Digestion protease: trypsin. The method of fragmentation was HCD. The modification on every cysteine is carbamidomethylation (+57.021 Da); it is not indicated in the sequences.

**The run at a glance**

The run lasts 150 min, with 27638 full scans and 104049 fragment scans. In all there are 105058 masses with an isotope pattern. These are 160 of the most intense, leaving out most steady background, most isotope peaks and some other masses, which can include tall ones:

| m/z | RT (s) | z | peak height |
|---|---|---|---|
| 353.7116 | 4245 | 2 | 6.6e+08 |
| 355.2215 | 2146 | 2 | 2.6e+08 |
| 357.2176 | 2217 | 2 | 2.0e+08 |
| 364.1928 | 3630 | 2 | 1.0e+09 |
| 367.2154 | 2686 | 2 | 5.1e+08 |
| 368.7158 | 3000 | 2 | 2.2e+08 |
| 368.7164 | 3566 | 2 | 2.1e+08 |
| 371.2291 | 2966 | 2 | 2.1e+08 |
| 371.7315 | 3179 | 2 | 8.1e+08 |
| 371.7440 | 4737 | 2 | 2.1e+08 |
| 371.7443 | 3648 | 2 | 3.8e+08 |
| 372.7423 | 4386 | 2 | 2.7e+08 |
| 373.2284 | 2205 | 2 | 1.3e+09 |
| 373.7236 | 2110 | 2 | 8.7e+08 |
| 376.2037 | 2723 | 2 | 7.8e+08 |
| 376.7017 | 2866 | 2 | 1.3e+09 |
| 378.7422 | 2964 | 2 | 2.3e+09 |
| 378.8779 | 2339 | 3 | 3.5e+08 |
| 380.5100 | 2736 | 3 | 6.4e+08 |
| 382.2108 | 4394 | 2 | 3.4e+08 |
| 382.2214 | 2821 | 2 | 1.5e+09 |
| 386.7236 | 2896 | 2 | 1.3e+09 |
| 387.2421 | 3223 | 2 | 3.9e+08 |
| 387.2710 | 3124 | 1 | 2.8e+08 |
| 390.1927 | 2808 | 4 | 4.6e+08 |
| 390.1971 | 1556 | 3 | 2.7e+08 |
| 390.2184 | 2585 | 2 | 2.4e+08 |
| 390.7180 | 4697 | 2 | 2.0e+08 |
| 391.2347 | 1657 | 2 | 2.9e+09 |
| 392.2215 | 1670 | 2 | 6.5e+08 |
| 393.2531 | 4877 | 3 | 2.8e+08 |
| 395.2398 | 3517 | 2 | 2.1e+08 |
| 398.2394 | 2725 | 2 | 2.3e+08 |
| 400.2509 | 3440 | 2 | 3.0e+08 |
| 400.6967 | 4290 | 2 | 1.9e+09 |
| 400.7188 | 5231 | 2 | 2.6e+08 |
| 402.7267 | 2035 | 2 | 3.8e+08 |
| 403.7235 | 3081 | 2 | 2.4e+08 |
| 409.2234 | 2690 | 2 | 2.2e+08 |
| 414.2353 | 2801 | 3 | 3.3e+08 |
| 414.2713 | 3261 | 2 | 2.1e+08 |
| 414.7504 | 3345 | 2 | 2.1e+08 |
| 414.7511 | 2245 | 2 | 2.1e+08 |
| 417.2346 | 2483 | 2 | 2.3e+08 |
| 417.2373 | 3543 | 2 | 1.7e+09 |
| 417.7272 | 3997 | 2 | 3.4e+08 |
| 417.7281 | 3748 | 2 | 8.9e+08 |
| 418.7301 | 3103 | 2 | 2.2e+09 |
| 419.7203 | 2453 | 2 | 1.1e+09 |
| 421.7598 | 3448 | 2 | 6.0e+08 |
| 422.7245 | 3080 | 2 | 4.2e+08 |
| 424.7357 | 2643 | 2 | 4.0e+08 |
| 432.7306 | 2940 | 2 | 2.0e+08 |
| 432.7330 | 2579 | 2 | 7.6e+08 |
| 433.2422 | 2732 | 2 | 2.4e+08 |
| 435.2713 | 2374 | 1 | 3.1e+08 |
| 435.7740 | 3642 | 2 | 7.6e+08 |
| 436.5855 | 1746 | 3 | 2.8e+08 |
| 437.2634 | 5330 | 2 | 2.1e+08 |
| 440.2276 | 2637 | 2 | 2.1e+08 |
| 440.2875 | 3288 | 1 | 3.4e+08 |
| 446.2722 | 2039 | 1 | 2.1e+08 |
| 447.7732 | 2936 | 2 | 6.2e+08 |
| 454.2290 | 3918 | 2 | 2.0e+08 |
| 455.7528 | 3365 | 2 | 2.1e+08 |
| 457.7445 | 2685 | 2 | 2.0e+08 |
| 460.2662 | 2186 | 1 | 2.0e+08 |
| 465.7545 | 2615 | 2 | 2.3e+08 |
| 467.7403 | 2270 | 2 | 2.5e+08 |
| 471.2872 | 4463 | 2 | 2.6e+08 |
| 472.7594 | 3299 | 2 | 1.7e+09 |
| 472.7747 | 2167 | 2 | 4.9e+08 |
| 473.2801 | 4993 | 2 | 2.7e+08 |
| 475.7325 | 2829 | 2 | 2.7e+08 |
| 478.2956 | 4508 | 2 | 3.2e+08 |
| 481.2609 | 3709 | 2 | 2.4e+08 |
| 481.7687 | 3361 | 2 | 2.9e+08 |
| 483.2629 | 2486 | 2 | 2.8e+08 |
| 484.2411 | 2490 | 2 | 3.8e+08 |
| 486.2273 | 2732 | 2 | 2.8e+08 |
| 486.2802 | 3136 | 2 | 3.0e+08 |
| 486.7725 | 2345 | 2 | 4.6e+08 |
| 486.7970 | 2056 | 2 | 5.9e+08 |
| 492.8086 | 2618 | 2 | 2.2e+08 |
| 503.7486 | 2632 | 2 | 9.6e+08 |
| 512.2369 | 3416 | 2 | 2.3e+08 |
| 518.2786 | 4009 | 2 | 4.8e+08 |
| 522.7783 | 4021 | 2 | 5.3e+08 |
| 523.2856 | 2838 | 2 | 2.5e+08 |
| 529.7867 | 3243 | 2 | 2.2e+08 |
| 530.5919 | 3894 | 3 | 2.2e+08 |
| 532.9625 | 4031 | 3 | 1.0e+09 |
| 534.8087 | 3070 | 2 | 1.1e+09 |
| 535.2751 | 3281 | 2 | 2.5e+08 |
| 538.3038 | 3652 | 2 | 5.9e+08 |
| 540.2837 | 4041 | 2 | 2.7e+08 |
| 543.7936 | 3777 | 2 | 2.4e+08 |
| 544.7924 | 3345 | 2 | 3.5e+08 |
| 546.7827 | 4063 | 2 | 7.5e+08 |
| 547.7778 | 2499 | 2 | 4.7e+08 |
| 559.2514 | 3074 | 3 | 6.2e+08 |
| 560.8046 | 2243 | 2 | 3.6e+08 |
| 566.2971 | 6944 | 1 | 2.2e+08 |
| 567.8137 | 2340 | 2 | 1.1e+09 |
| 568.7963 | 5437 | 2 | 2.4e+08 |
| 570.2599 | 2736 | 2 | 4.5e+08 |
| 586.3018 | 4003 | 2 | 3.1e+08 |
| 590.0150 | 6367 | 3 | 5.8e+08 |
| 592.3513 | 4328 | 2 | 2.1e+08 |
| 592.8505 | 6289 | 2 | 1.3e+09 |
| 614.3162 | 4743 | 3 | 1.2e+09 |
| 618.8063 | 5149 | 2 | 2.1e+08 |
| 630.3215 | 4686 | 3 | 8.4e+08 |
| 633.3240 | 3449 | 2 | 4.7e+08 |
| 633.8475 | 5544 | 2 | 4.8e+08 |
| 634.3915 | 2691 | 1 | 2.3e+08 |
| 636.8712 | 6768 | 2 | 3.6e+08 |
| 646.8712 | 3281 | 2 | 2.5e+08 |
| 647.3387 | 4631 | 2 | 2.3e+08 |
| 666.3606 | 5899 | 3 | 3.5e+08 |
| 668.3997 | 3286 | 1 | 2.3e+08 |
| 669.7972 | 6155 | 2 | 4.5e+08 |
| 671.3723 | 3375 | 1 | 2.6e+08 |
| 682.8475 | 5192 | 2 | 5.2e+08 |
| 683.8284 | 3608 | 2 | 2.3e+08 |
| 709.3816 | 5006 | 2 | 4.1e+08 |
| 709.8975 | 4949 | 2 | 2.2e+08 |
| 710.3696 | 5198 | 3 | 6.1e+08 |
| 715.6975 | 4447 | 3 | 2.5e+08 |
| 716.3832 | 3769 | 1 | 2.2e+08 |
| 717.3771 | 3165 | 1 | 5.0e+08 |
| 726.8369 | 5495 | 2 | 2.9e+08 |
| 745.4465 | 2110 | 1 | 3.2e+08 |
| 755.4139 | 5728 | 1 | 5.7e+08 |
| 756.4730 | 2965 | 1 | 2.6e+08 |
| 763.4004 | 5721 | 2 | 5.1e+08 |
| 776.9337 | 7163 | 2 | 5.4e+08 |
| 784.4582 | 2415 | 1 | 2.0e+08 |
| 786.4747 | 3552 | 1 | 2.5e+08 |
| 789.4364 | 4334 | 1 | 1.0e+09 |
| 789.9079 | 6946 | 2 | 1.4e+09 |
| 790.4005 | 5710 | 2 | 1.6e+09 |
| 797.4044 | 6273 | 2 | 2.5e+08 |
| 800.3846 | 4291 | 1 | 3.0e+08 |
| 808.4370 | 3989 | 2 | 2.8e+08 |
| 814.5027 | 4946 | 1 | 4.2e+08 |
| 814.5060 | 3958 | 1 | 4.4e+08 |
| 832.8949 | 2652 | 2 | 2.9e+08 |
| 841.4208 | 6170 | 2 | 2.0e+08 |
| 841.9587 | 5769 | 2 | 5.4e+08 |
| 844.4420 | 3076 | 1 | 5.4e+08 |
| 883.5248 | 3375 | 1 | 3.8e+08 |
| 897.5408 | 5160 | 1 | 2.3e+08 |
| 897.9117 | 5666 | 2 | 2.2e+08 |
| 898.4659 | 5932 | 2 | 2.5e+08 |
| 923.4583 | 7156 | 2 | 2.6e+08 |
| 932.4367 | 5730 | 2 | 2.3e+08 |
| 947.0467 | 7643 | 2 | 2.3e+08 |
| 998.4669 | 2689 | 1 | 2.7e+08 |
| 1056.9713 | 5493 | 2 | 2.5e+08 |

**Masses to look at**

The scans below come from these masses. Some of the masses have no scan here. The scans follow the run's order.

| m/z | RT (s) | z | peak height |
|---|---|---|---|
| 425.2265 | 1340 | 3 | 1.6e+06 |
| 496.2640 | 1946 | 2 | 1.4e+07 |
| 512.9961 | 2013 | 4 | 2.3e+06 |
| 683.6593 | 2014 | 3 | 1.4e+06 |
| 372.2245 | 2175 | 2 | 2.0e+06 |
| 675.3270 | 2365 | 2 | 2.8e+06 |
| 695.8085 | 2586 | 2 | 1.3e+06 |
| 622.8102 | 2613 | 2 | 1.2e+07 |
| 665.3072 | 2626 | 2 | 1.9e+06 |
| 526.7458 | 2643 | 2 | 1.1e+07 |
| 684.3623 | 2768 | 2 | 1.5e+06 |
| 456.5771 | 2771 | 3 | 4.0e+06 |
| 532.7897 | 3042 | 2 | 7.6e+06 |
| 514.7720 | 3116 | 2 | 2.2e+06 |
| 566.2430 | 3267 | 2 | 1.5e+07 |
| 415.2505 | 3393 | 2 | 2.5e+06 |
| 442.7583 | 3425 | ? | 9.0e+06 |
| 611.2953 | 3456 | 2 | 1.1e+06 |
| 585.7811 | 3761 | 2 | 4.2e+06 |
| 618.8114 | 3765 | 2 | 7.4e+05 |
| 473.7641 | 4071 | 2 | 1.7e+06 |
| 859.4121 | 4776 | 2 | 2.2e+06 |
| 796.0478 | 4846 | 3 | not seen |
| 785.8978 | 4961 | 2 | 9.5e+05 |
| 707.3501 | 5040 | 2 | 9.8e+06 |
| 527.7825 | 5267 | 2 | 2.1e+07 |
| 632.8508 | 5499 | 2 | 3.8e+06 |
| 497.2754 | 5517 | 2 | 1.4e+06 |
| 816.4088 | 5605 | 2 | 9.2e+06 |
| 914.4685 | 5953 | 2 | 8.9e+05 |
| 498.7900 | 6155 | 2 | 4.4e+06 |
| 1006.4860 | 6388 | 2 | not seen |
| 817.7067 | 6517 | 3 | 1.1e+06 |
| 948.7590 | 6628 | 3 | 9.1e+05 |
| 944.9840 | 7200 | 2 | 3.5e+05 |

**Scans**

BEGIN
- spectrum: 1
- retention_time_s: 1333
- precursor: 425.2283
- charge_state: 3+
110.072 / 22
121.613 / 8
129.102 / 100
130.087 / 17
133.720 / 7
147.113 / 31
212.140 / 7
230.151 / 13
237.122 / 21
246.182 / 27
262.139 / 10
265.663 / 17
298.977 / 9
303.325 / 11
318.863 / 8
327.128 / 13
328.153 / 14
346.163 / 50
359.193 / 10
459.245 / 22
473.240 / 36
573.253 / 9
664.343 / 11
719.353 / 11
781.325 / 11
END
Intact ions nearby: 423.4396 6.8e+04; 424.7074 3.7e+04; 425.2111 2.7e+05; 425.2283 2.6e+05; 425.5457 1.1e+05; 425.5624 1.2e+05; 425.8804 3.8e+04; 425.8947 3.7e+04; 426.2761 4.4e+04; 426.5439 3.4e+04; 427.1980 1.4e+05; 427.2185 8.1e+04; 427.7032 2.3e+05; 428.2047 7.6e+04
ID: no reliable match

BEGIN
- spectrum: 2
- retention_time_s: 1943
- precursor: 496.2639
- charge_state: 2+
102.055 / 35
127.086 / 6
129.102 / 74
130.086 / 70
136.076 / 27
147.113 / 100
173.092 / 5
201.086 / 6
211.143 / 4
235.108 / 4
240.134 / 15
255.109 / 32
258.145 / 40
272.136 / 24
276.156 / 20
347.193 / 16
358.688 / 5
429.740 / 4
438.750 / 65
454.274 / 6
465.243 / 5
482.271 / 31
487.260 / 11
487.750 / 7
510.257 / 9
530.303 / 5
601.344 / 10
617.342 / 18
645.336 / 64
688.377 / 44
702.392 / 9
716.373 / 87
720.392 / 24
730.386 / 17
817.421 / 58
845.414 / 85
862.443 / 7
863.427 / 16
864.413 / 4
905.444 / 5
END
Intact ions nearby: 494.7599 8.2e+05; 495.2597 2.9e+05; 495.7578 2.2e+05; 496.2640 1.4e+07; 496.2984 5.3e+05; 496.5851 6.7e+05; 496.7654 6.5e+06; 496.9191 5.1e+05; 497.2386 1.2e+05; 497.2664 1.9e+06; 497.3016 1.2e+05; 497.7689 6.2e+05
ID: DRPLYAEK, probability 99%
Peaks accounted for: [(102.055, "imm(E)"), (129.102, "y1-H2O"), (130.086, "y1-NH3"), (136.076, "imm(Y)"), (147.113, "y1"), (173.092, "internal AE-CO"), (201.086, "internal AE"), (211.143, "internal PL"), (235.108, "internal YA"), (255.109, "b2-NH3"), (258.145, "y2-H2O"), (272.136, "b2"), (276.156, "y2"), (347.193, "y3"), (358.688, "b6 2+"), (429.740, "y7-H2O 2+"), (438.750, "y7 2+"), (454.274, "a4"), (465.243, "b4-NH3"), (482.271, "b4"), (487.260, "prec-H2O 2+"), (487.750, "prec-NH3 2+"), (510.257, "y4"), (617.342, "a5"), (645.336, "b5"), (688.377, "a6"), (716.373, "b6"), (720.392, "y6"), (817.421, "a7"), (845.414, "b7")]

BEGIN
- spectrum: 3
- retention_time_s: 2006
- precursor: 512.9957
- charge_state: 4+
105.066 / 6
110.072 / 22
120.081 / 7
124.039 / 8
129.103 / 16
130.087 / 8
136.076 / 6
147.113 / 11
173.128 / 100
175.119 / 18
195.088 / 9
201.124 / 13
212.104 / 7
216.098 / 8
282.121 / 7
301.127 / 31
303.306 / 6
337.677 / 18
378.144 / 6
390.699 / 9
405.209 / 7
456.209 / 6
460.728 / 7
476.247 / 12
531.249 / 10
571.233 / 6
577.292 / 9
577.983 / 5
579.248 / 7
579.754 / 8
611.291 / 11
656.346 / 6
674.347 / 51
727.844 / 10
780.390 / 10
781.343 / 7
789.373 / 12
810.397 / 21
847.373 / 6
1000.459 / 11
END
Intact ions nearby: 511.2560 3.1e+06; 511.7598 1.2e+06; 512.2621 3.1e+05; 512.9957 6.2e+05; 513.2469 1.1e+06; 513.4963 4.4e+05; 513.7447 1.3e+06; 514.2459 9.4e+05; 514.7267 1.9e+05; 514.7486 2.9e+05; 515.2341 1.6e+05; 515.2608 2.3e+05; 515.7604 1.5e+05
ID: SIQEHPDKNPNDPTATER, probability 99%
Peaks accounted for: [(110.072, "imm(H)"), (173.128, "a2"), (175.119, "y1"), (201.124, "b2"), (212.104, "internal NP"), (337.677, "y6 2+"), (405.209, "y3"), (476.247, "y4"), (531.249, "y14 3+"), (577.292, "y5"), (674.347, "y6"), (727.844, "y13 2+"), (789.373, "y7")]

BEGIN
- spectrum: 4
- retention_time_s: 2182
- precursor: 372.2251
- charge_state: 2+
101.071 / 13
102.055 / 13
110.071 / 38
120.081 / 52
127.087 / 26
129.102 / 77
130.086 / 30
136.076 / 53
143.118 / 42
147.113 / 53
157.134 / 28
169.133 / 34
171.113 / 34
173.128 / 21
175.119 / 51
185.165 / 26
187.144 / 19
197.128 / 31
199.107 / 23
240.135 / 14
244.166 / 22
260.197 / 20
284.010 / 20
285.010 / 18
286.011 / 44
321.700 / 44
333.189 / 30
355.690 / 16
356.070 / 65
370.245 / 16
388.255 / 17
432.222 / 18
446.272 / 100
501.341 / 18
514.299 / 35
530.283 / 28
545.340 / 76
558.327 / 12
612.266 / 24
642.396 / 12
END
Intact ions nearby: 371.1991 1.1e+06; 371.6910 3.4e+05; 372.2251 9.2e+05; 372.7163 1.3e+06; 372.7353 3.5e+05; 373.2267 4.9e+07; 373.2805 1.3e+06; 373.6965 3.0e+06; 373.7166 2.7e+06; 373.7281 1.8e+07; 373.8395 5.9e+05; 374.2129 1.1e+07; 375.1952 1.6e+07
ID: TPVLASR, probability 99%
Peaks accounted for: [(171.113, "a2"), (175.119, "y1"), (199.107, "b2"), (321.700, "y6 2+"), (333.189, "y3"), (446.272, "y4"), (545.340, "y5"), (642.396, "y6")]

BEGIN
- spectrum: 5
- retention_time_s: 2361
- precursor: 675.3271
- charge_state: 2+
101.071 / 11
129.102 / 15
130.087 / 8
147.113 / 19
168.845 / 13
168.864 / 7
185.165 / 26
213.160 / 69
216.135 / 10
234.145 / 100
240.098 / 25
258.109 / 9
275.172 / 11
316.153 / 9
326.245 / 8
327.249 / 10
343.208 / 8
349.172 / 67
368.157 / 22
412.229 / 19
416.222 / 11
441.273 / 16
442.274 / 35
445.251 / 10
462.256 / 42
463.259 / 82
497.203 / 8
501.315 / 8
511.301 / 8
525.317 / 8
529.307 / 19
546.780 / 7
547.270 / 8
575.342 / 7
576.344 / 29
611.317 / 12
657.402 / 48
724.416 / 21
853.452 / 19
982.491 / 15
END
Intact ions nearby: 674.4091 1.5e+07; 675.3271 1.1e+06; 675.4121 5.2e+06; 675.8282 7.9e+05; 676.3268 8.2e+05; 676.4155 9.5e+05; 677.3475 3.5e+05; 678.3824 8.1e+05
ID: [-17.0265]-QQQEEAQLHQK, probability 99%
Peaks accounted for: [(101.071, "imm(Q)"), (129.102, "y1-H2O"), (130.087, "y1-NH3"), (147.113, "y1"), (240.098, "b2"), (275.172, "y2"), (368.157, "b3"), (412.229, "y3"), (497.203, "b4"), (525.317, "y4"), (546.780, "y9-H2O 2+"), (547.270, "y9-NH3 2+"), (724.416, "y6"), (853.452, "y7"), (982.491, "y8")]

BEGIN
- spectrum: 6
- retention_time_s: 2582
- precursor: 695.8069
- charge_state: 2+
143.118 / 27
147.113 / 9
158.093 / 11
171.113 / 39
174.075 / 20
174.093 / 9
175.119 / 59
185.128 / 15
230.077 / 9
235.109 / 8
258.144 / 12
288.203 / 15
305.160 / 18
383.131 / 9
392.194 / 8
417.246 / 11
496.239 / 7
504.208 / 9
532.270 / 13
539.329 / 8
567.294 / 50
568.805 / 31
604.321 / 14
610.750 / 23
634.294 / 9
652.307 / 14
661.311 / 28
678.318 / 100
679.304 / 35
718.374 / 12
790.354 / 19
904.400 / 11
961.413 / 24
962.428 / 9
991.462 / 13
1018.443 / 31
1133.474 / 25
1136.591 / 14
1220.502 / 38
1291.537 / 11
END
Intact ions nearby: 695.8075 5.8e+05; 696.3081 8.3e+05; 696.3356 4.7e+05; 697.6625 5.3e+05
ID: VASN[+0.9840]GGNEEDEIR, probability 99%
Peaks accounted for: [(143.118, "a2"), (158.093, "y1-NH3"), (171.113, "b2"), (175.119, "y1"), (230.077, "internal N[+0.9840]GG"), (258.144, "b3"), (288.203, "y2"), (417.246, "y3"), (532.270, "y4"), (610.750, "y11 2+"), (661.311, "y5"), (790.354, "y6"), (904.400, "y7"), (961.413, "y8"), (1018.443, "y9"), (1133.474, "y10"), (1220.502, "y11"), (1291.537, "y12")]

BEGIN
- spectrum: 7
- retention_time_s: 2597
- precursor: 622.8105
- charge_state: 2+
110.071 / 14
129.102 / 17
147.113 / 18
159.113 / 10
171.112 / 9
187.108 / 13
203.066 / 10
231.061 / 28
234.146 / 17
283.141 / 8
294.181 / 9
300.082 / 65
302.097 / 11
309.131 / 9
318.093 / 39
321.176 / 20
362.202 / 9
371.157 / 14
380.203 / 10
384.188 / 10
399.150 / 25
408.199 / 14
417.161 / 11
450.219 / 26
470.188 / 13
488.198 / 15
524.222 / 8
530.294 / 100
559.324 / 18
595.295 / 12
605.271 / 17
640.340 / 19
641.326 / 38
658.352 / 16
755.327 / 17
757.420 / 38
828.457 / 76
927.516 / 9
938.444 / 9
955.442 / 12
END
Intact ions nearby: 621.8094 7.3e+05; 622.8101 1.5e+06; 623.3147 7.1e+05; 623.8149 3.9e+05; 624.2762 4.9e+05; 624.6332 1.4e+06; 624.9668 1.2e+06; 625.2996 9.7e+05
ID: DDSVAVQPANTK, probability 99%
Peaks accounted for: [(129.102, "y1-H2O"), (147.113, "y1"), (159.113, "internal SV-CO"), (171.112, "internal VA"), (187.108, "internal SV"), (203.066, "a2"), (231.061, "b2"), (283.141, "internal PAN"), (300.082, "b3-H2O"), (318.093, "b3"), (362.202, "y3"), (384.188, "internal PANT"), (399.150, "b4-H2O"), (417.161, "b4"), (470.188, "b5-H2O"), (488.198, "b5"), (530.294, "y5"), (640.340, "y6-H2O"), (641.326, "y6-NH3"), (658.352, "y6"), (757.420, "y7"), (828.457, "y8"), (927.516, "y9")]

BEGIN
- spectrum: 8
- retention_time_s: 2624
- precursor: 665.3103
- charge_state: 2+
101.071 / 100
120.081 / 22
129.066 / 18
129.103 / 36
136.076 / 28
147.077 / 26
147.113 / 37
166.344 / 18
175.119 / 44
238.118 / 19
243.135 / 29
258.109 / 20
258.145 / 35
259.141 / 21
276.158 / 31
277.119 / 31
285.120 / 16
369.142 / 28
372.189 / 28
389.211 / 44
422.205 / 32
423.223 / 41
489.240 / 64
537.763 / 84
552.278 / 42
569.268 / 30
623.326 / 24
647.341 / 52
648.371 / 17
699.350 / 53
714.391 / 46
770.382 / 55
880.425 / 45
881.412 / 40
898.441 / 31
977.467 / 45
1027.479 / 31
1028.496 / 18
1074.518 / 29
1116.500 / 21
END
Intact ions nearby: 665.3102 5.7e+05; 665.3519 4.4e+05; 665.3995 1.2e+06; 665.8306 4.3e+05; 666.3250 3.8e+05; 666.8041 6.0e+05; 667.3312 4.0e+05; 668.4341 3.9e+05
ID: SSQEQAFYNQK, probability 99%
Peaks accounted for: [(101.071, "imm(Q)"), (120.081, "imm(F)"), (129.103, "y1-H2O"), (136.076, "imm(Y)"), (147.077, "a2"), (147.113, "y1"), (258.145, "y2-NH3"), (285.120, "b3-H2O"), (372.189, "y3-NH3"), (389.211, "y3"), (552.278, "y4"), (569.268, "y9-H2O 2+"), (699.350, "y5"), (770.382, "y6"), (881.412, "y7-NH3"), (898.441, "y7"), (1027.479, "y8")]

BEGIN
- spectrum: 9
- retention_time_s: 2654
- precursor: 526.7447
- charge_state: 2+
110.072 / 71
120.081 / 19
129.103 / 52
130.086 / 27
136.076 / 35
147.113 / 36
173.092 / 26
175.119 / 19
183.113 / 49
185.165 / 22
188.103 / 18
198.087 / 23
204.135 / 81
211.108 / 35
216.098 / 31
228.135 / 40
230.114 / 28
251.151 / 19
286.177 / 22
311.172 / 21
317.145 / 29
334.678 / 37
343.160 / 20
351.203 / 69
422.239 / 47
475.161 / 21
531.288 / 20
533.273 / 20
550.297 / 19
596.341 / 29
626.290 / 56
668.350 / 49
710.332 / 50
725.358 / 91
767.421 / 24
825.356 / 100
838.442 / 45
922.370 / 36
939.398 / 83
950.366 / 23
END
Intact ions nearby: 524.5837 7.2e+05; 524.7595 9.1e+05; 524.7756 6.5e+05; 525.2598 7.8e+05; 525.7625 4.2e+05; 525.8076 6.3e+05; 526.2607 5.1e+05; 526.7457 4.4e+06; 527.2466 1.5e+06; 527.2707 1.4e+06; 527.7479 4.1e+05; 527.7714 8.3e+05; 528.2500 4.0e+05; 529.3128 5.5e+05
ID: LNDCQAFGK, probability 99%
Peaks accounted for: [(120.081, "imm(F)"), (129.103, "y1-H2O"), (130.086, "y1-NH3"), (147.113, "y1"), (204.135, "y2"), (211.108, "b2-NH3"), (228.135, "b2"), (343.160, "b3"), (351.203, "y3"), (422.239, "y4"), (475.161, "internal DCQA"), (533.273, "y5-NH3"), (550.297, "y5"), (710.332, "y6"), (825.356, "y7"), (922.370, "y8-NH3"), (939.398, "y8")]

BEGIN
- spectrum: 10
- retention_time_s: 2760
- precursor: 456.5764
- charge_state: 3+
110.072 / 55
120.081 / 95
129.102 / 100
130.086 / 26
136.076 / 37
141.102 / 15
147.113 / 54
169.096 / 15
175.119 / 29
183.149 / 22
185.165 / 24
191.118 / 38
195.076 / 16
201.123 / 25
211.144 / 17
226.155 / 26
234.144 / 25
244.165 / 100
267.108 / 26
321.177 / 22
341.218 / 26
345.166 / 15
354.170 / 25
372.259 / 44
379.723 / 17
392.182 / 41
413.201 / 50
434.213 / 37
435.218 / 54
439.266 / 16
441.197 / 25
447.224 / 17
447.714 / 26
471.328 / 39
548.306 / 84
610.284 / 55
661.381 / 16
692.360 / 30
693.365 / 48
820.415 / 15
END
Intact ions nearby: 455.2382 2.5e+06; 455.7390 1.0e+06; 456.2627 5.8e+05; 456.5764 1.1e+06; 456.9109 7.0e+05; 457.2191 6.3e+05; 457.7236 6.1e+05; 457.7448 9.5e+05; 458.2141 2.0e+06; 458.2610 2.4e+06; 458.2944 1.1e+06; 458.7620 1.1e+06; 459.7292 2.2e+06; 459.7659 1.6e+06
ID: IEHETPLLNSSK, probability 99%
Peaks accounted for: [(110.072, "imm(H)"), (129.102, "y1-H2O"), (130.086, "y1-NH3"), (147.113, "y1"), (234.144, "y2"), (321.177, "y3"), (341.218, "internal LLN"), (345.166, "b6-H2O 2+"), (354.170, "b6 2+"), (379.723, "y7 2+"), (435.218, "y4"), (548.306, "y5"), (610.284, "b5"), (661.381, "y6"), (820.415, "b7")]

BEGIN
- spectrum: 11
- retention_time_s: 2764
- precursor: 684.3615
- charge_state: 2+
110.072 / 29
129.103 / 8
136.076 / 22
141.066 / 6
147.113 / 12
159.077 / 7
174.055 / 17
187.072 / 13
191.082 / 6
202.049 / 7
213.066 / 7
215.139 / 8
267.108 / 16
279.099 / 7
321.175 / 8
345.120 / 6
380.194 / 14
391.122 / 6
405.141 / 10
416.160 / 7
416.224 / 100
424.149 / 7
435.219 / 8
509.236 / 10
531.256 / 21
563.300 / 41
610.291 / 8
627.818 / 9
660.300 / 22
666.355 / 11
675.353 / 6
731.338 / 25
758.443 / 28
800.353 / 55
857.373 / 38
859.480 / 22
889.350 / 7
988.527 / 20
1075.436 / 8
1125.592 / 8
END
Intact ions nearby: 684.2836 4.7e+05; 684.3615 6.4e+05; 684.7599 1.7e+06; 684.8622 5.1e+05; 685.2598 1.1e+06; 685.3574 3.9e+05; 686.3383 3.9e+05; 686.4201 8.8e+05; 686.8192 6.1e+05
Same neutral mass as scan 10, at another charge and at about the same time. Shared peaks include scan 10's b5, y1, y3 and y4.
ID: IEHETPLLNSSK, probability 99%
Peaks accounted for: [(110.072, "imm(H)"), (129.103, "y1-H2O"), (147.113, "y1"), (215.139, "a2"), (321.175, "y3"), (380.194, "b3"), (435.219, "y4"), (509.236, "b4"), (563.300, "y10 2+"), (610.291, "b5"), (627.818, "y11 2+"), (675.353, "prec-H2O 2+"), (758.443, "y7"), (859.480, "y8"), (988.527, "y9"), (1125.592, "y10")]

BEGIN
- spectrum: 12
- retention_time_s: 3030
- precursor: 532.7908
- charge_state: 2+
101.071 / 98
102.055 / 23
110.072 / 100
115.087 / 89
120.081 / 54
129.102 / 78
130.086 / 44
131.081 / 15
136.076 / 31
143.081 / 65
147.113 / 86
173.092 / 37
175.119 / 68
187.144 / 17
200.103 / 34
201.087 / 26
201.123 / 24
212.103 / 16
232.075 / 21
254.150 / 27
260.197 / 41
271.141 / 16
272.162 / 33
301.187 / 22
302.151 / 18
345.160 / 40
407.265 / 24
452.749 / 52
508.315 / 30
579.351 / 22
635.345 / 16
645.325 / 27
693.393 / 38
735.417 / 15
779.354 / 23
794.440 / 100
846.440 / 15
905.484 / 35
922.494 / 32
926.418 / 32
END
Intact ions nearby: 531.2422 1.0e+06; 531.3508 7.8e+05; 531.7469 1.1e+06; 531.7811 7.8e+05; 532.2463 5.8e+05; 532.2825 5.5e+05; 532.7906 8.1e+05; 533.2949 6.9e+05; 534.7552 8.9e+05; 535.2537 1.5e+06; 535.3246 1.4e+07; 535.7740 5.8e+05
ID: AAQTNATFLK, probability 99%
Peaks accounted for: [(101.071, "imm(Q)"), (115.087, "a2"), (120.081, "imm(F)"), (129.102, "y1-H2O"), (130.086, "y1-NH3"), (143.081, "b2"), (147.113, "y1"), (173.092, "internal AT"), (200.103, "internal AQ"), (260.197, "y2"), (271.141, "b3"), (407.265, "y3"), (452.749, "y8-H2O 2+"), (508.315, "y4"), (579.351, "y5"), (693.393, "y6"), (794.440, "y7"), (922.494, "y8")]

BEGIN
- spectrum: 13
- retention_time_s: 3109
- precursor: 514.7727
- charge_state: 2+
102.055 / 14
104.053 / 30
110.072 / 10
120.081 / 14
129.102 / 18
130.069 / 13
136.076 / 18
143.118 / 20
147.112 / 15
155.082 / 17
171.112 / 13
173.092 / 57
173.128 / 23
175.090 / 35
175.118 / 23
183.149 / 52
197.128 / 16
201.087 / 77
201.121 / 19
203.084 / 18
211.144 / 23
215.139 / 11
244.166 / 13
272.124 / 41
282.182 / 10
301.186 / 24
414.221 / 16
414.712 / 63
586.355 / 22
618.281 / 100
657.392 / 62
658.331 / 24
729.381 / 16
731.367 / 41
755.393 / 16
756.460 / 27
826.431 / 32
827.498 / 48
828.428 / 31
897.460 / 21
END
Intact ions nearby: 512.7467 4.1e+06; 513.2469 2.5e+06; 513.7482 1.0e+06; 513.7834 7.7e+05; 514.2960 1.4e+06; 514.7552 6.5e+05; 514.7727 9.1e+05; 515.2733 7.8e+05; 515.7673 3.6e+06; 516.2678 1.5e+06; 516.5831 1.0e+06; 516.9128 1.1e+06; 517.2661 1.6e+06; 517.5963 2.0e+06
ID: LSPLGAEGER, probability 80%
Peaks accounted for: [(102.055, "imm(E)"), (173.128, "a2"), (175.118, "y1"), (201.121, "b2"), (414.712, "y8 2+"), (618.281, "y6"), (731.367, "y7")]

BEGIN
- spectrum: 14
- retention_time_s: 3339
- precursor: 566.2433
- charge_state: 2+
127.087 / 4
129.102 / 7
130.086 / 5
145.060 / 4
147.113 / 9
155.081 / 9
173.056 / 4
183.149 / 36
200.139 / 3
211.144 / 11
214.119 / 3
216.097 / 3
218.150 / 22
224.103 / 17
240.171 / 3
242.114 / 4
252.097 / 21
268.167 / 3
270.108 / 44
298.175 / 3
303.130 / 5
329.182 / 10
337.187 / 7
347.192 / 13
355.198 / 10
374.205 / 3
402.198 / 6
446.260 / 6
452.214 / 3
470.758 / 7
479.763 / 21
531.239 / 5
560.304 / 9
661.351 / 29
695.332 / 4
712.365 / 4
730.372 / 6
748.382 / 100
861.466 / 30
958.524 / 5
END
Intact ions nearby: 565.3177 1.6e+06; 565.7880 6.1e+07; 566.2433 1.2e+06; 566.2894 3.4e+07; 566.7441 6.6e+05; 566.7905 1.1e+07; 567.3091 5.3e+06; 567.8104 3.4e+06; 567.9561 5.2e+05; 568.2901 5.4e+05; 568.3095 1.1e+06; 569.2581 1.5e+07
ID: unassigned
Part of the spectrum fits: DGPLSTNVEAK [z=2] - y1 147.113, b2 173.056, y2 218.150, b3 270.108, y3 347.192, y4 446.260, y5 560.304, y6 661.351, y7 748.382, y8 861.466, y9 958.524

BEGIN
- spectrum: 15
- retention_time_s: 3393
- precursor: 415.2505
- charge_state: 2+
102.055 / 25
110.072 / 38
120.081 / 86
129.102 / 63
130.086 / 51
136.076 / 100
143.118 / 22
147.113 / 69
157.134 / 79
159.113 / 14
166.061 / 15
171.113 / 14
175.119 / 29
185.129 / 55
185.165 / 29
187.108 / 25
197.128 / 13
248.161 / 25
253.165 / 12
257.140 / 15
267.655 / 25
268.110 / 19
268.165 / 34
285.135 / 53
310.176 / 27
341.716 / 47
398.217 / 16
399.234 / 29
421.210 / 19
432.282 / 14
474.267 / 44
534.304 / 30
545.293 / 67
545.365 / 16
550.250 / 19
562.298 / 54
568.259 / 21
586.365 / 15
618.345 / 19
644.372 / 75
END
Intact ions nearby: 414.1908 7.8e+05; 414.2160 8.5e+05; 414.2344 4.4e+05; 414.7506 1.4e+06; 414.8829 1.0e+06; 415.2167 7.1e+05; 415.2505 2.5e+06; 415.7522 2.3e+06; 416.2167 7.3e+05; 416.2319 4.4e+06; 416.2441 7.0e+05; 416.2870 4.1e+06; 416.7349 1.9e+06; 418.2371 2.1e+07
ID: FHLALTK, probability 98%
Peaks accounted for: [(110.072, "imm(H)"), (120.081, "imm(F)"), (129.102, "y1-H2O"), (130.086, "y1-NH3"), (147.113, "y1"), (248.161, "y2"), (257.140, "a2"), (285.135, "b2"), (341.716, "y6 2+"), (398.217, "b3"), (432.282, "y4"), (545.365, "y5")]

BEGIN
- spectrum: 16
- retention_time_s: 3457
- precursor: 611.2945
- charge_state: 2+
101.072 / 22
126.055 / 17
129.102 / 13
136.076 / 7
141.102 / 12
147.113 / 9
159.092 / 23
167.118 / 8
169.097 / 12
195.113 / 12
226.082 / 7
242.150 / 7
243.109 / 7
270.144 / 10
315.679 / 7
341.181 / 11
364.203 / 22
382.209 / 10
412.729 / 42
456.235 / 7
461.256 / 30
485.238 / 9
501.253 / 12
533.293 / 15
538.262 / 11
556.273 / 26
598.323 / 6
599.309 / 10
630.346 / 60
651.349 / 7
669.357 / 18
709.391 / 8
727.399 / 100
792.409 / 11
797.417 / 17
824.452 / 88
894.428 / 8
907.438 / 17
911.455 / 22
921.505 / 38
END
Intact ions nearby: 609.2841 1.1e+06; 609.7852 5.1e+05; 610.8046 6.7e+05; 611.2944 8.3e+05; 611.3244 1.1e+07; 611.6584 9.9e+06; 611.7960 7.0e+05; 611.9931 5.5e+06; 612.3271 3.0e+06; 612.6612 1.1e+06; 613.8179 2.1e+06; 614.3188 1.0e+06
ID: AGWDSTNETIK, probability 90%
Peaks accounted for: [(101.072, "a2"), (129.102, "y1-H2O"), (147.113, "y1"), (159.092, "imm(W)"), (538.262, "y9-H2O 2+"), (792.409, "y7"), (907.438, "y8")]

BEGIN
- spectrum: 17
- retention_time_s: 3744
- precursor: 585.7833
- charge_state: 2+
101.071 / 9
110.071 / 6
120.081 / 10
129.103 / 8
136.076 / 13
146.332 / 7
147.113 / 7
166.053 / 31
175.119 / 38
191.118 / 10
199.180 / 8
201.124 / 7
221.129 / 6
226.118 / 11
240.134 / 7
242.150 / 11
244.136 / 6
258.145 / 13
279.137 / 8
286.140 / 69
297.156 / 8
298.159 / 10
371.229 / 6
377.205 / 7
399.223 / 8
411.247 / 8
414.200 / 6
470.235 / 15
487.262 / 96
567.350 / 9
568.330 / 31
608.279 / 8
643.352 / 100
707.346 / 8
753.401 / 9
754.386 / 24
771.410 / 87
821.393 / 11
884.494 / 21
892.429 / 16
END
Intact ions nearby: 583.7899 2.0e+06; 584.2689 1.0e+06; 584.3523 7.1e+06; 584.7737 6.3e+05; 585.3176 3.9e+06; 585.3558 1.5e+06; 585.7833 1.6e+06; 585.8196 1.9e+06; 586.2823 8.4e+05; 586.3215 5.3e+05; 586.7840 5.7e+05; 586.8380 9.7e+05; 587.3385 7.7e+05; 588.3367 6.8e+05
ID: AHNGDLVNAIM[+15.9949], probability 80%
Peaks accounted for: [(110.071, "imm(H)"), (166.053, "y1"), (279.137, "y2"), (608.279, "b6"), (707.346, "b7"), (821.393, "b8"), (892.429, "b9")]

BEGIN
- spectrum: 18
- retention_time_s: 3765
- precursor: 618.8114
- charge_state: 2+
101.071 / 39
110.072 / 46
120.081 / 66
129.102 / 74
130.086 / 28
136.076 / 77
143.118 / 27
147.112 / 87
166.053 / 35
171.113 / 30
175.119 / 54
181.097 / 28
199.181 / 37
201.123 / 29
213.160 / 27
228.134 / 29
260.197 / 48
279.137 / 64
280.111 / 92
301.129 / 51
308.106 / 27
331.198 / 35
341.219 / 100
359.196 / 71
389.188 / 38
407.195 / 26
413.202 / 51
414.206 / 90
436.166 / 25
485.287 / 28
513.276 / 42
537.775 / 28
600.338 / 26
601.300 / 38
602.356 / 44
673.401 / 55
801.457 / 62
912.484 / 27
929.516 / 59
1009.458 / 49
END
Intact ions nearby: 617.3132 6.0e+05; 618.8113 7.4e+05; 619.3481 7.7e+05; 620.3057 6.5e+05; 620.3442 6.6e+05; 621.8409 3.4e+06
ID: CFQQAVQLSR, probability 99%
Peaks accounted for: [(101.071, "imm(Q)"), (120.081, "imm(F)"), (175.119, "y1"), (280.111, "a2"), (308.106, "b2"), (341.219, "internal VQL"), (436.166, "b3"), (485.287, "y4-H2O"), (602.356, "y5"), (673.401, "y6"), (801.457, "y7"), (912.484, "y8-NH3"), (929.516, "y8")]

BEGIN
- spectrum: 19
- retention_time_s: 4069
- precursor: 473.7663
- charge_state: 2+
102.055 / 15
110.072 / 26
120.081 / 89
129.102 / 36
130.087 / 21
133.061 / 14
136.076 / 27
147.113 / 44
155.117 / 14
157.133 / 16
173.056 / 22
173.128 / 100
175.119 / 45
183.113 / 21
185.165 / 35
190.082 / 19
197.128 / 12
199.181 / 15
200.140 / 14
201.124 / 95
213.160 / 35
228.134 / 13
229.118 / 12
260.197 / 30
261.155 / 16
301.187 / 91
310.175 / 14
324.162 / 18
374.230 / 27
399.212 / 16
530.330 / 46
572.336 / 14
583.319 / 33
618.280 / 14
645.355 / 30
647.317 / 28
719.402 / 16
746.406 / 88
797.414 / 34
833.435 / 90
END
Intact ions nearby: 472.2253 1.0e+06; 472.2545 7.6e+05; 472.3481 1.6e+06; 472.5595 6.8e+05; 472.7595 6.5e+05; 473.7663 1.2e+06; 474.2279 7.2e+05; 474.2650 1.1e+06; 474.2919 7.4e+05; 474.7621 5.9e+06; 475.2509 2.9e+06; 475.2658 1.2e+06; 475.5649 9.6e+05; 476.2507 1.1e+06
ID: LSTDELIR, probability 90%
Peaks accounted for: [(102.055, "imm(E)"), (173.128, "a2"), (175.119, "y1"), (183.113, "b2-H2O"), (201.124, "b2"), (530.330, "y4"), (645.355, "y5"), (746.406, "y6"), (833.435, "y7")]

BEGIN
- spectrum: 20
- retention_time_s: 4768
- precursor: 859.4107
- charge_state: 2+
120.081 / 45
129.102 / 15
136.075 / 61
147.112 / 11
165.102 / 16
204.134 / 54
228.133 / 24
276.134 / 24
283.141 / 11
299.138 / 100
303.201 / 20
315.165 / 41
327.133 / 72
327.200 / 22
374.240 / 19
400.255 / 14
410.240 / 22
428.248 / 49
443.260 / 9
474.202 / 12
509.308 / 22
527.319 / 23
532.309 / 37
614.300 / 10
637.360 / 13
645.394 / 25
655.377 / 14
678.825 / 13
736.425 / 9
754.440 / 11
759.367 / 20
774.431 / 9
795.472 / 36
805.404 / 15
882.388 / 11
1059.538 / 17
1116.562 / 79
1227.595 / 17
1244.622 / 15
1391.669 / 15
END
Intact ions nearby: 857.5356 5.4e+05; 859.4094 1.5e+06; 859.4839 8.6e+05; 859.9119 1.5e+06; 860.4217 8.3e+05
ID: YYFQGGNNELGTAVGK, probability 99%
Peaks accounted for: [(120.081, "imm(F)"), (129.102, "y1-H2O"), (136.075, "imm(Y)"), (147.112, "y1"), (204.134, "y2"), (228.133, "internal AVG"), (276.134, "internal FQ"), (299.138, "a2"), (303.201, "y3"), (327.133, "b2"), (374.240, "y4"), (474.202, "b3"), (532.309, "y6"), (614.300, "y13-NH3 2+"), (645.394, "y7"), (774.431, "y8"), (1059.538, "y11"), (1116.562, "y12"), (1227.595, "y13-NH3"), (1244.622, "y13"), (1391.669, "y14")]

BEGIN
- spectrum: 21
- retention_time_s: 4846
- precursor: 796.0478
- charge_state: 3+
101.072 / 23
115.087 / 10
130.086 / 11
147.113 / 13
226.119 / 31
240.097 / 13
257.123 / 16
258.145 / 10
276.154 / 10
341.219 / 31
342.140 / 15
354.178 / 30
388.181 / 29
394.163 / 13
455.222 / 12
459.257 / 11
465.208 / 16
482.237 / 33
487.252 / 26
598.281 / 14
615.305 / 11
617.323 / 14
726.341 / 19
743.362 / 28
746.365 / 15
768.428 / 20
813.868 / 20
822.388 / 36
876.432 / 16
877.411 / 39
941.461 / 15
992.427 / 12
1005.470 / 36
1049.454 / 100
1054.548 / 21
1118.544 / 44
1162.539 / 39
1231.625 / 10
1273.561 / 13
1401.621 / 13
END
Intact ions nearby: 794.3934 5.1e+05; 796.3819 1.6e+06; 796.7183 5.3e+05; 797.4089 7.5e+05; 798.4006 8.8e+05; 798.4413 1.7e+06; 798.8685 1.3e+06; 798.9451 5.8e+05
ID: VSSNVQQPQQQLGDMENNLEK, probability 99%
Peaks accounted for: [(101.072, "imm(Q)"), (130.086, "y1-NH3"), (147.113, "y1"), (226.119, "internal QP"), (257.123, "internal QQ"), (258.145, "y2-H2O"), (276.154, "y2"), (354.178, "internal QQP"), (388.181, "b4"), (459.257, "a5"), (482.237, "internal QQPQ"), (487.252, "b5"), (598.281, "b6-NH3"), (615.305, "b6"), (617.323, "y5"), (726.341, "b7-NH3"), (743.362, "b7"), (746.365, "y6"), (813.868, "y14-NH3 2+"), (822.388, "y14 2+"), (877.411, "y7"), (992.427, "y8"), (1049.454, "y9"), (1162.539, "y10"), (1273.561, "y11-NH3"), (1401.621, "y12-NH3")]

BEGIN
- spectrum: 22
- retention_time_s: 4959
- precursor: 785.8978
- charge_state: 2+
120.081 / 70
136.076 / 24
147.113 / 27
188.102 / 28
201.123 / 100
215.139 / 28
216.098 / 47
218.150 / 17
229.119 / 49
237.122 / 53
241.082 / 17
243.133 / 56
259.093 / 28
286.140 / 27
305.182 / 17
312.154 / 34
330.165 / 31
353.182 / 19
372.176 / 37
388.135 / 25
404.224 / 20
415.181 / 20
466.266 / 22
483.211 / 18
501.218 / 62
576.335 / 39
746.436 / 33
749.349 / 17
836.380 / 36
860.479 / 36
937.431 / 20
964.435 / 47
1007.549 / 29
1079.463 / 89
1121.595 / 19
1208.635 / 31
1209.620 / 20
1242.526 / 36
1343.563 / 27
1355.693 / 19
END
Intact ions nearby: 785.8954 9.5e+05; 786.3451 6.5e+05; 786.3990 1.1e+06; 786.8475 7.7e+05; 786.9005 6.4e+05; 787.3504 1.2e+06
ID: NTFSNFNGIGTTVAK, probability 99%
Peaks accounted for: [(120.081, "imm(F)"), (147.113, "y1"), (188.102, "a2"), (201.123, "y2-NH3"), (216.098, "b2"), (218.150, "y2"), (576.335, "y6"), (746.436, "y8"), (860.479, "y9"), (1007.549, "y10"), (1121.595, "y11"), (1208.635, "y12"), (1355.693, "y13")]

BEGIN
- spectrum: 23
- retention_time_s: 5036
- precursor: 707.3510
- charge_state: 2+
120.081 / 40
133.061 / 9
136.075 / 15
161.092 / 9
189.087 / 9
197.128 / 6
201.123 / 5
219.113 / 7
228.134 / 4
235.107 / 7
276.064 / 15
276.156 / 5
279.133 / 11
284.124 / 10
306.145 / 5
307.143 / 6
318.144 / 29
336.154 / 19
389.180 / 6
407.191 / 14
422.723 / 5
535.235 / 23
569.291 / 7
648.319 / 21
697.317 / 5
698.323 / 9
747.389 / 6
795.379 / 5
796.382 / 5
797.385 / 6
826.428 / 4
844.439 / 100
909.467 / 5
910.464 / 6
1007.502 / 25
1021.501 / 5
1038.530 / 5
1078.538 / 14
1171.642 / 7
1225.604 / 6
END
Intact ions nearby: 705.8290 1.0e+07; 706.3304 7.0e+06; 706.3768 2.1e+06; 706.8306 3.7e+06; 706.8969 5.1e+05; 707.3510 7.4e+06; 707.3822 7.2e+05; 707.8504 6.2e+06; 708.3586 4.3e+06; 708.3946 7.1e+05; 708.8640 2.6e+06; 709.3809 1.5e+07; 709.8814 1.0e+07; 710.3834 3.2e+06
ID: TSFAYPVIGSDEK, probability 99%
Peaks accounted for: [(120.081, "imm(F)"), (136.075, "imm(Y)"), (161.092, "a2"), (189.087, "b2"), (197.128, "internal PV"), (219.113, "internal FA"), (235.107, "internal SF"), (276.156, "y2"), (306.145, "internal SFA"), (318.144, "b3-H2O"), (336.154, "b3"), (389.180, "b4-H2O"), (407.191, "b4"), (422.723, "y8 2+"), (535.235, "y5"), (569.291, "internal PVIGSD"), (648.319, "y6"), (747.389, "y7"), (826.428, "y8-H2O"), (844.439, "y8"), (1007.502, "y9"), (1078.538, "y10"), (1225.604, "y11")]

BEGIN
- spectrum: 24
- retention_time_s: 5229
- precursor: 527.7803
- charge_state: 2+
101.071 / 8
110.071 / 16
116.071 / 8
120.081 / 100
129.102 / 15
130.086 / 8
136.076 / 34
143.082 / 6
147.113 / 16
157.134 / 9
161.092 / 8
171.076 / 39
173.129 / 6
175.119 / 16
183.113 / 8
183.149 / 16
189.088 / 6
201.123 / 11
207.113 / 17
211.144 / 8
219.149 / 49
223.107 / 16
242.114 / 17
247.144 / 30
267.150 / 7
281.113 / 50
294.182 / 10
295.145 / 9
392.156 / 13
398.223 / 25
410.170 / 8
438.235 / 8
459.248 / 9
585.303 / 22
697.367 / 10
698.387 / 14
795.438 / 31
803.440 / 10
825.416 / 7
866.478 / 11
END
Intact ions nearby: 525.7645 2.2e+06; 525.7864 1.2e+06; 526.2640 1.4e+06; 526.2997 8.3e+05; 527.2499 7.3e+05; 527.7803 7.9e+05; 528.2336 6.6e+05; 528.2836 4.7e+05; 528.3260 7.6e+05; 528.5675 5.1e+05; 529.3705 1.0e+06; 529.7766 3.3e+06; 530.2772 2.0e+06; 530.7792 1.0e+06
ID: STAPIFSFGK, probability 98%
Peaks accounted for: [(120.081, "imm(F)"), (129.102, "y1-H2O"), (130.086, "y1-NH3"), (147.113, "y1"), (161.092, "a2"), (171.076, "b2-H2O"), (183.149, "internal PI-CO"), (189.088, "b2"), (211.144, "internal PI"), (242.114, "b3-H2O"), (398.223, "y7 2+"), (438.235, "y4"), (585.303, "y5"), (698.387, "y6"), (795.438, "y7"), (866.478, "y8")]

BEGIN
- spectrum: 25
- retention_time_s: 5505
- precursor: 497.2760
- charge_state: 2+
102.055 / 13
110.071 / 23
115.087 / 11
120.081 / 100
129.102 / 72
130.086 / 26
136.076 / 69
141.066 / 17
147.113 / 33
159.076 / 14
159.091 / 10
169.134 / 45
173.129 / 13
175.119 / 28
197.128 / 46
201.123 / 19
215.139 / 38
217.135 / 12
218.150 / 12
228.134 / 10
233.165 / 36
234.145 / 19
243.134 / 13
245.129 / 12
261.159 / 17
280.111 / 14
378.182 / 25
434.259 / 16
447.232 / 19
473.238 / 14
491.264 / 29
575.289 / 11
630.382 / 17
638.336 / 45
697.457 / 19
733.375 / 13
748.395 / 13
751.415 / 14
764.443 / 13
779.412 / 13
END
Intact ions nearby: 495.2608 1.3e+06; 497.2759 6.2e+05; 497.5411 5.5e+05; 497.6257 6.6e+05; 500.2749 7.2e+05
ID: ELIFLCAK, probability 99%
Peaks accounted for: [(102.055, "a1"), (120.081, "imm(F)"), (129.102, "y1-H2O"), (130.086, "y1-NH3"), (147.113, "y1"), (201.123, "y2-NH3"), (215.139, "a2"), (218.150, "y2"), (243.134, "b2"), (378.182, "y3"), (491.264, "y4"), (638.336, "y5"), (751.415, "y6")]

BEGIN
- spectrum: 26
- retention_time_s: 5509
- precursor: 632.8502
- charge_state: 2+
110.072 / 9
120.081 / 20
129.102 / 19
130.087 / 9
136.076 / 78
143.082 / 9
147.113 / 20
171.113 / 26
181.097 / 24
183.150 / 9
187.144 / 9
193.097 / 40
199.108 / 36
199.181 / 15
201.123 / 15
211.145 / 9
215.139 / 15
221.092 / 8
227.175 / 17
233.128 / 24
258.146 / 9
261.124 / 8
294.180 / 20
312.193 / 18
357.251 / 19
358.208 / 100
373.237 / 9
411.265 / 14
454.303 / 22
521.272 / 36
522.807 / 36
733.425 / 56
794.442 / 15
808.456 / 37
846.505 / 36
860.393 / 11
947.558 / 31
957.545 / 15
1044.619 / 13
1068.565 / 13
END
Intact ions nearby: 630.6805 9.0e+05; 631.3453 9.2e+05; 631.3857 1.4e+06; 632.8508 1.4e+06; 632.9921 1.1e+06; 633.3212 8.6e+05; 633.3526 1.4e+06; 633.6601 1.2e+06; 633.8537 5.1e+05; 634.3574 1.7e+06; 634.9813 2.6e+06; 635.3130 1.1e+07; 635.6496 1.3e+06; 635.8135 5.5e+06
ID: GYPTIVLYPGGK, probability 99%
Peaks accounted for: [(129.102, "y1-H2O"), (130.087, "y1-NH3"), (136.076, "imm(Y)"), (147.113, "y1"), (171.113, "internal PT-CO"), (181.097, "internal PT-H2O"), (187.144, "internal TI-CO"), (193.097, "a2"), (199.108, "internal PT"), (215.139, "internal TI"), (221.092, "b2"), (233.128, "internal YP-CO"), (261.124, "internal YP"), (294.180, "internal PTI-H2O"), (312.193, "internal PTI"), (358.208, "y4"), (521.272, "y5"), (522.807, "y10 2+"), (733.425, "y7"), (846.505, "y8"), (947.558, "y9")]

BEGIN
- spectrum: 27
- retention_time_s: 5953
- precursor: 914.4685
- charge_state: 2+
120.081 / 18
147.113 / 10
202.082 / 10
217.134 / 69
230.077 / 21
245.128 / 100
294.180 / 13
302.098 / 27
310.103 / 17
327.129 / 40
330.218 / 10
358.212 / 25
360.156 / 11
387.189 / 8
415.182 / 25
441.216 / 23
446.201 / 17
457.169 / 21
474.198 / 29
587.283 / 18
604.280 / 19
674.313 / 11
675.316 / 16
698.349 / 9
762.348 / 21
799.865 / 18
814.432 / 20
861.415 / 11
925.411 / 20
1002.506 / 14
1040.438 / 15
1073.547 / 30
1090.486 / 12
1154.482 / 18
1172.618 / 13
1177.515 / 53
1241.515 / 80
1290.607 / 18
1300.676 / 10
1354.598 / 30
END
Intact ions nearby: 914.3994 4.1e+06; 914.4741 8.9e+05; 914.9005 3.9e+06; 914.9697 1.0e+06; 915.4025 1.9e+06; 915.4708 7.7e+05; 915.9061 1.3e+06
ID: N[+0.9840]GEIIQVASTPQEVVDK, probability 98%
Peaks accounted for: [(147.113, "y1"), (302.098, "b3"), (387.189, "a4"), (415.182, "b4"), (814.432, "y7"), (1002.506, "y9"), (1073.547, "y10"), (1172.618, "y11"), (1300.676, "y12")]

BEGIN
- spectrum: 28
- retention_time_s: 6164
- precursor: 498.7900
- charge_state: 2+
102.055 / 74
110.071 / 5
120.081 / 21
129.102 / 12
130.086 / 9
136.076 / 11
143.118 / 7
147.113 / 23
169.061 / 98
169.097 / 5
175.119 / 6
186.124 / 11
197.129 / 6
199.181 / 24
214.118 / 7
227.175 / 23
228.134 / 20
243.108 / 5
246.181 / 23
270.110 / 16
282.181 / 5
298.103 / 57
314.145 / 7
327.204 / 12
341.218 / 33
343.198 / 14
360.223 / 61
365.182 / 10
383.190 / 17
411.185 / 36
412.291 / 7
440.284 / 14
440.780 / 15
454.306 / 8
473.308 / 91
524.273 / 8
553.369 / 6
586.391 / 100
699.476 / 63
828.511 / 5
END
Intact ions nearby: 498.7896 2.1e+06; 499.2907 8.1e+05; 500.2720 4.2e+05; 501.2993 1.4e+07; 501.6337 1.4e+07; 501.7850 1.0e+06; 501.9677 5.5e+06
ID: unidentified

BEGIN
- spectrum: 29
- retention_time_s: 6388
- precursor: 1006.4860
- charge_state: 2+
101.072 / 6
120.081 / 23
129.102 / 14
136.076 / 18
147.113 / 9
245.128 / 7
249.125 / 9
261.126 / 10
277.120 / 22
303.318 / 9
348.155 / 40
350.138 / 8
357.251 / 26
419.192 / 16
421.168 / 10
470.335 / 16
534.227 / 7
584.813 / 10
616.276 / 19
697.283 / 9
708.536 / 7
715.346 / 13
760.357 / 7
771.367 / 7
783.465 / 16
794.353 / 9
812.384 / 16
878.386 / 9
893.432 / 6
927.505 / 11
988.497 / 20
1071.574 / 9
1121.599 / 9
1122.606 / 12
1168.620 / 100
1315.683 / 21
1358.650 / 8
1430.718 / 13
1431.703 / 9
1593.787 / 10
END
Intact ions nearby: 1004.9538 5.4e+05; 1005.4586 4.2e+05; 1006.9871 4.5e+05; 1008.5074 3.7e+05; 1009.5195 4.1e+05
ID: FEAAYDFPGSGSPSELPLK, probability 99%
Peaks accounted for: [(120.081, "imm(F)"), (129.102, "y1-H2O"), (136.076, "imm(Y)"), (147.113, "y1"), (245.128, "internal FP"), (249.125, "a2"), (277.120, "b2"), (348.155, "b3"), (350.138, "internal AYD"), (357.251, "y3"), (419.192, "b4"), (470.335, "y4"), (584.813, "y12 2+"), (697.283, "b6"), (783.465, "y7"), (927.505, "y9"), (1071.574, "y11"), (1168.620, "y12"), (1315.683, "y13"), (1430.718, "y14"), (1593.787, "y15")]

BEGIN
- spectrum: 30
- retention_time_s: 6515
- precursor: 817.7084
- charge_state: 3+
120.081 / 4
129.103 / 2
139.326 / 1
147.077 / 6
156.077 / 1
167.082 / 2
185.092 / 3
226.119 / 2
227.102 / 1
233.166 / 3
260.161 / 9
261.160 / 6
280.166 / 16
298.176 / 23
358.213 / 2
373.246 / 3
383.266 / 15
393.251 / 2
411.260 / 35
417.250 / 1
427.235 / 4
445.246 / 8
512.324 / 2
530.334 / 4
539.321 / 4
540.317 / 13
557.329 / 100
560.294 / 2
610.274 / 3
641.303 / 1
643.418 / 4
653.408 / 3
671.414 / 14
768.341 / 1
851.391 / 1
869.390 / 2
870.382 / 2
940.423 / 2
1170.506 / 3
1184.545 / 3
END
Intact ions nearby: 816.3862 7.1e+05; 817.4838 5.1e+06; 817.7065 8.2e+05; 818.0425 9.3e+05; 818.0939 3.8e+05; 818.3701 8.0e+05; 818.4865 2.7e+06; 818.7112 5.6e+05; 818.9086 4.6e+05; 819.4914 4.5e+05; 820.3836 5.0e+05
ID: DKPEFSFFDGPPFATGTPHYGH, probability 90%
Peaks accounted for: [(120.081, "imm(F)"), (156.077, "y1"), (226.119, "b2-H2O"), (227.102, "b2-NH3"), (610.274, "y5"), (641.303, "y12 2+"), (768.341, "y7"), (851.391, "b7"), (869.390, "y8"), (940.423, "y9"), (1170.506, "b10"), (1184.545, "y11")]

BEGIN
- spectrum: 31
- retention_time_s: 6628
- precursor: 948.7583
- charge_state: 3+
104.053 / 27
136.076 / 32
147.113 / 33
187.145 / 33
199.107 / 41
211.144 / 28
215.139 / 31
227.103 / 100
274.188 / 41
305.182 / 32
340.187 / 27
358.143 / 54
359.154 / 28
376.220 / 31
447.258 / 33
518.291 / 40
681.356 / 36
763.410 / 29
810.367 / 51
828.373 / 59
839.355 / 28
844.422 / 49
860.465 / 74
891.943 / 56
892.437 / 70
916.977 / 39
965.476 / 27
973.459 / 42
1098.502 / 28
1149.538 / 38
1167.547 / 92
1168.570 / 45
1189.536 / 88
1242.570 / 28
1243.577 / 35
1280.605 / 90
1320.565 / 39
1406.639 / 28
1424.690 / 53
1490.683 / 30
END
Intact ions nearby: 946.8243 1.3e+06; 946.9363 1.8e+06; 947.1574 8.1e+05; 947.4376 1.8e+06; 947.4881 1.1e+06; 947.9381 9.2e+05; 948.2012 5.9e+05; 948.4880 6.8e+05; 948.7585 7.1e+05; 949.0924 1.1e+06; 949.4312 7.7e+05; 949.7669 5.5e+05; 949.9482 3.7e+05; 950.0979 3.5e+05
ID: LPTNEDGTPLEPEMMSEEYYAAASAK, probability 99%
Peaks accounted for: [(104.053, "imm(M)"), (136.076, "imm(Y)"), (147.113, "y1"), (199.107, "internal PT"), (211.144, "b2"), (227.103, "internal EP"), (305.182, "y3"), (340.187, "internal PLE"), (358.143, "internal PEM"), (376.220, "y4"), (447.258, "y5"), (518.291, "y6"), (681.356, "y7"), (810.367, "b8-H2O"), (828.373, "b8"), (839.355, "y15 2+"), (844.422, "y8"), (973.459, "y9"), (1149.538, "b11-H2O"), (1167.547, "b11"), (1189.536, "y11"), (1320.565, "y12")]

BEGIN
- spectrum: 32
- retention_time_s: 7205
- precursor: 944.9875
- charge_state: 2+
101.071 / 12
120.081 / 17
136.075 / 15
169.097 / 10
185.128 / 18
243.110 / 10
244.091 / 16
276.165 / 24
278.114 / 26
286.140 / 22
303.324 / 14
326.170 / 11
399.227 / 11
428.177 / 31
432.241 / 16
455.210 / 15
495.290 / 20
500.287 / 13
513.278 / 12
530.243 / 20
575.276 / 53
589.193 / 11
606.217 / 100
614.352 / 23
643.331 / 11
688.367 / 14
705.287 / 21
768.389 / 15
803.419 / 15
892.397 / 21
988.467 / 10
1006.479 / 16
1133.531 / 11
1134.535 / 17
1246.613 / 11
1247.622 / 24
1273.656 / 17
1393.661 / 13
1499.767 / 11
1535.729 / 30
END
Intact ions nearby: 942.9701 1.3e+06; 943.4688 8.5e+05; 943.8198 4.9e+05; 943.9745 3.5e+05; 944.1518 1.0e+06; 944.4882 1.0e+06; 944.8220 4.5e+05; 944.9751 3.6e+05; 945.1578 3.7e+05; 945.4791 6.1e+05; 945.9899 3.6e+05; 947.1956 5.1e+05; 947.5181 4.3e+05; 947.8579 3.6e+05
ID: TAIEDILQITTDPSDTR, probability 90%
Peaks accounted for: [(101.071, "imm(Q)"), (276.165, "y2"), (530.243, "b5"), (575.276, "y5"), (643.331, "b6"), (892.397, "y8"), (1133.531, "y10"), (1246.613, "y11")]

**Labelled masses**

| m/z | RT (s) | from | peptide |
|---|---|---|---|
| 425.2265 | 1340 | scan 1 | unassigned |
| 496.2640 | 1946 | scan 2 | DRPLYAEK |
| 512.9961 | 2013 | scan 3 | SIQEHPDKNPNDPTATER |
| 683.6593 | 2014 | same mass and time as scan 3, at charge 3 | SIQEHPDKNPNDPTATER |
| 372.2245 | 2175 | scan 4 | TPVLASR |
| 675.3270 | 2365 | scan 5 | [-17.0265]-QQQEEAQLHQK |
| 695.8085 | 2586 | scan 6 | VASN[+0.9840]GGNEEDEIR |
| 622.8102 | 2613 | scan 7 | DDSVAVQPANTK |
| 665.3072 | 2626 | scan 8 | SSQEQAFYNQK |
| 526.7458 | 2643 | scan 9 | LNDCQAFGK |
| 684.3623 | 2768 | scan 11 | IEHETPLLNSSK |
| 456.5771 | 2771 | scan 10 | IEHETPLLNSSK |
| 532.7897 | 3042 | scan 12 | AAQTNATFLK |
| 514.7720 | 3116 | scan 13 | LSPLGAEGER (uncertain) |
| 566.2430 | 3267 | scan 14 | unassigned |
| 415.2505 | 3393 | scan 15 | FHLALTK |
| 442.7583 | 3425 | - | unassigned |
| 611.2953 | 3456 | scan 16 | AGWDSTNETIK |
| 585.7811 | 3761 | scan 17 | AHNGDLVNAIM[+15.9949] (uncertain) |
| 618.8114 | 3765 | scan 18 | CFQQAVQLSR |
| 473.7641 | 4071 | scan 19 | LSTDELIR |
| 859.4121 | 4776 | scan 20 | YYFQGGNNELGTAVGK |
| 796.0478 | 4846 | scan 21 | VSSNVQQPQQQLGDMENNLEK |
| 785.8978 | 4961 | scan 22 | NTFSNFNGIGTTVAK |
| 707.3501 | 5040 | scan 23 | TSFAYPVIGSDEK |
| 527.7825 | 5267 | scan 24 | STAPIFSFGK |
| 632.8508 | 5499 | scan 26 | GYPTIVLYPGGK |
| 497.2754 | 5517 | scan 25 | ELIFLCAK |
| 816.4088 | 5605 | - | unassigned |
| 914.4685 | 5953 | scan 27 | N[+0.9840]GEIIQVASTPQEVVDK |
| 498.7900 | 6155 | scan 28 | unassigned |
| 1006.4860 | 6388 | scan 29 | FEAAYDFPGSGSPSELPLK |
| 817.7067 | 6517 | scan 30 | DKPEFSFFDGPPFATGTPHYGH |
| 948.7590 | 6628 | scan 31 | LPTNEDGTPLEPEMMSEEYYAAASAK |
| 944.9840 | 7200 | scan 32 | TAIEDILQITTDPSDTR |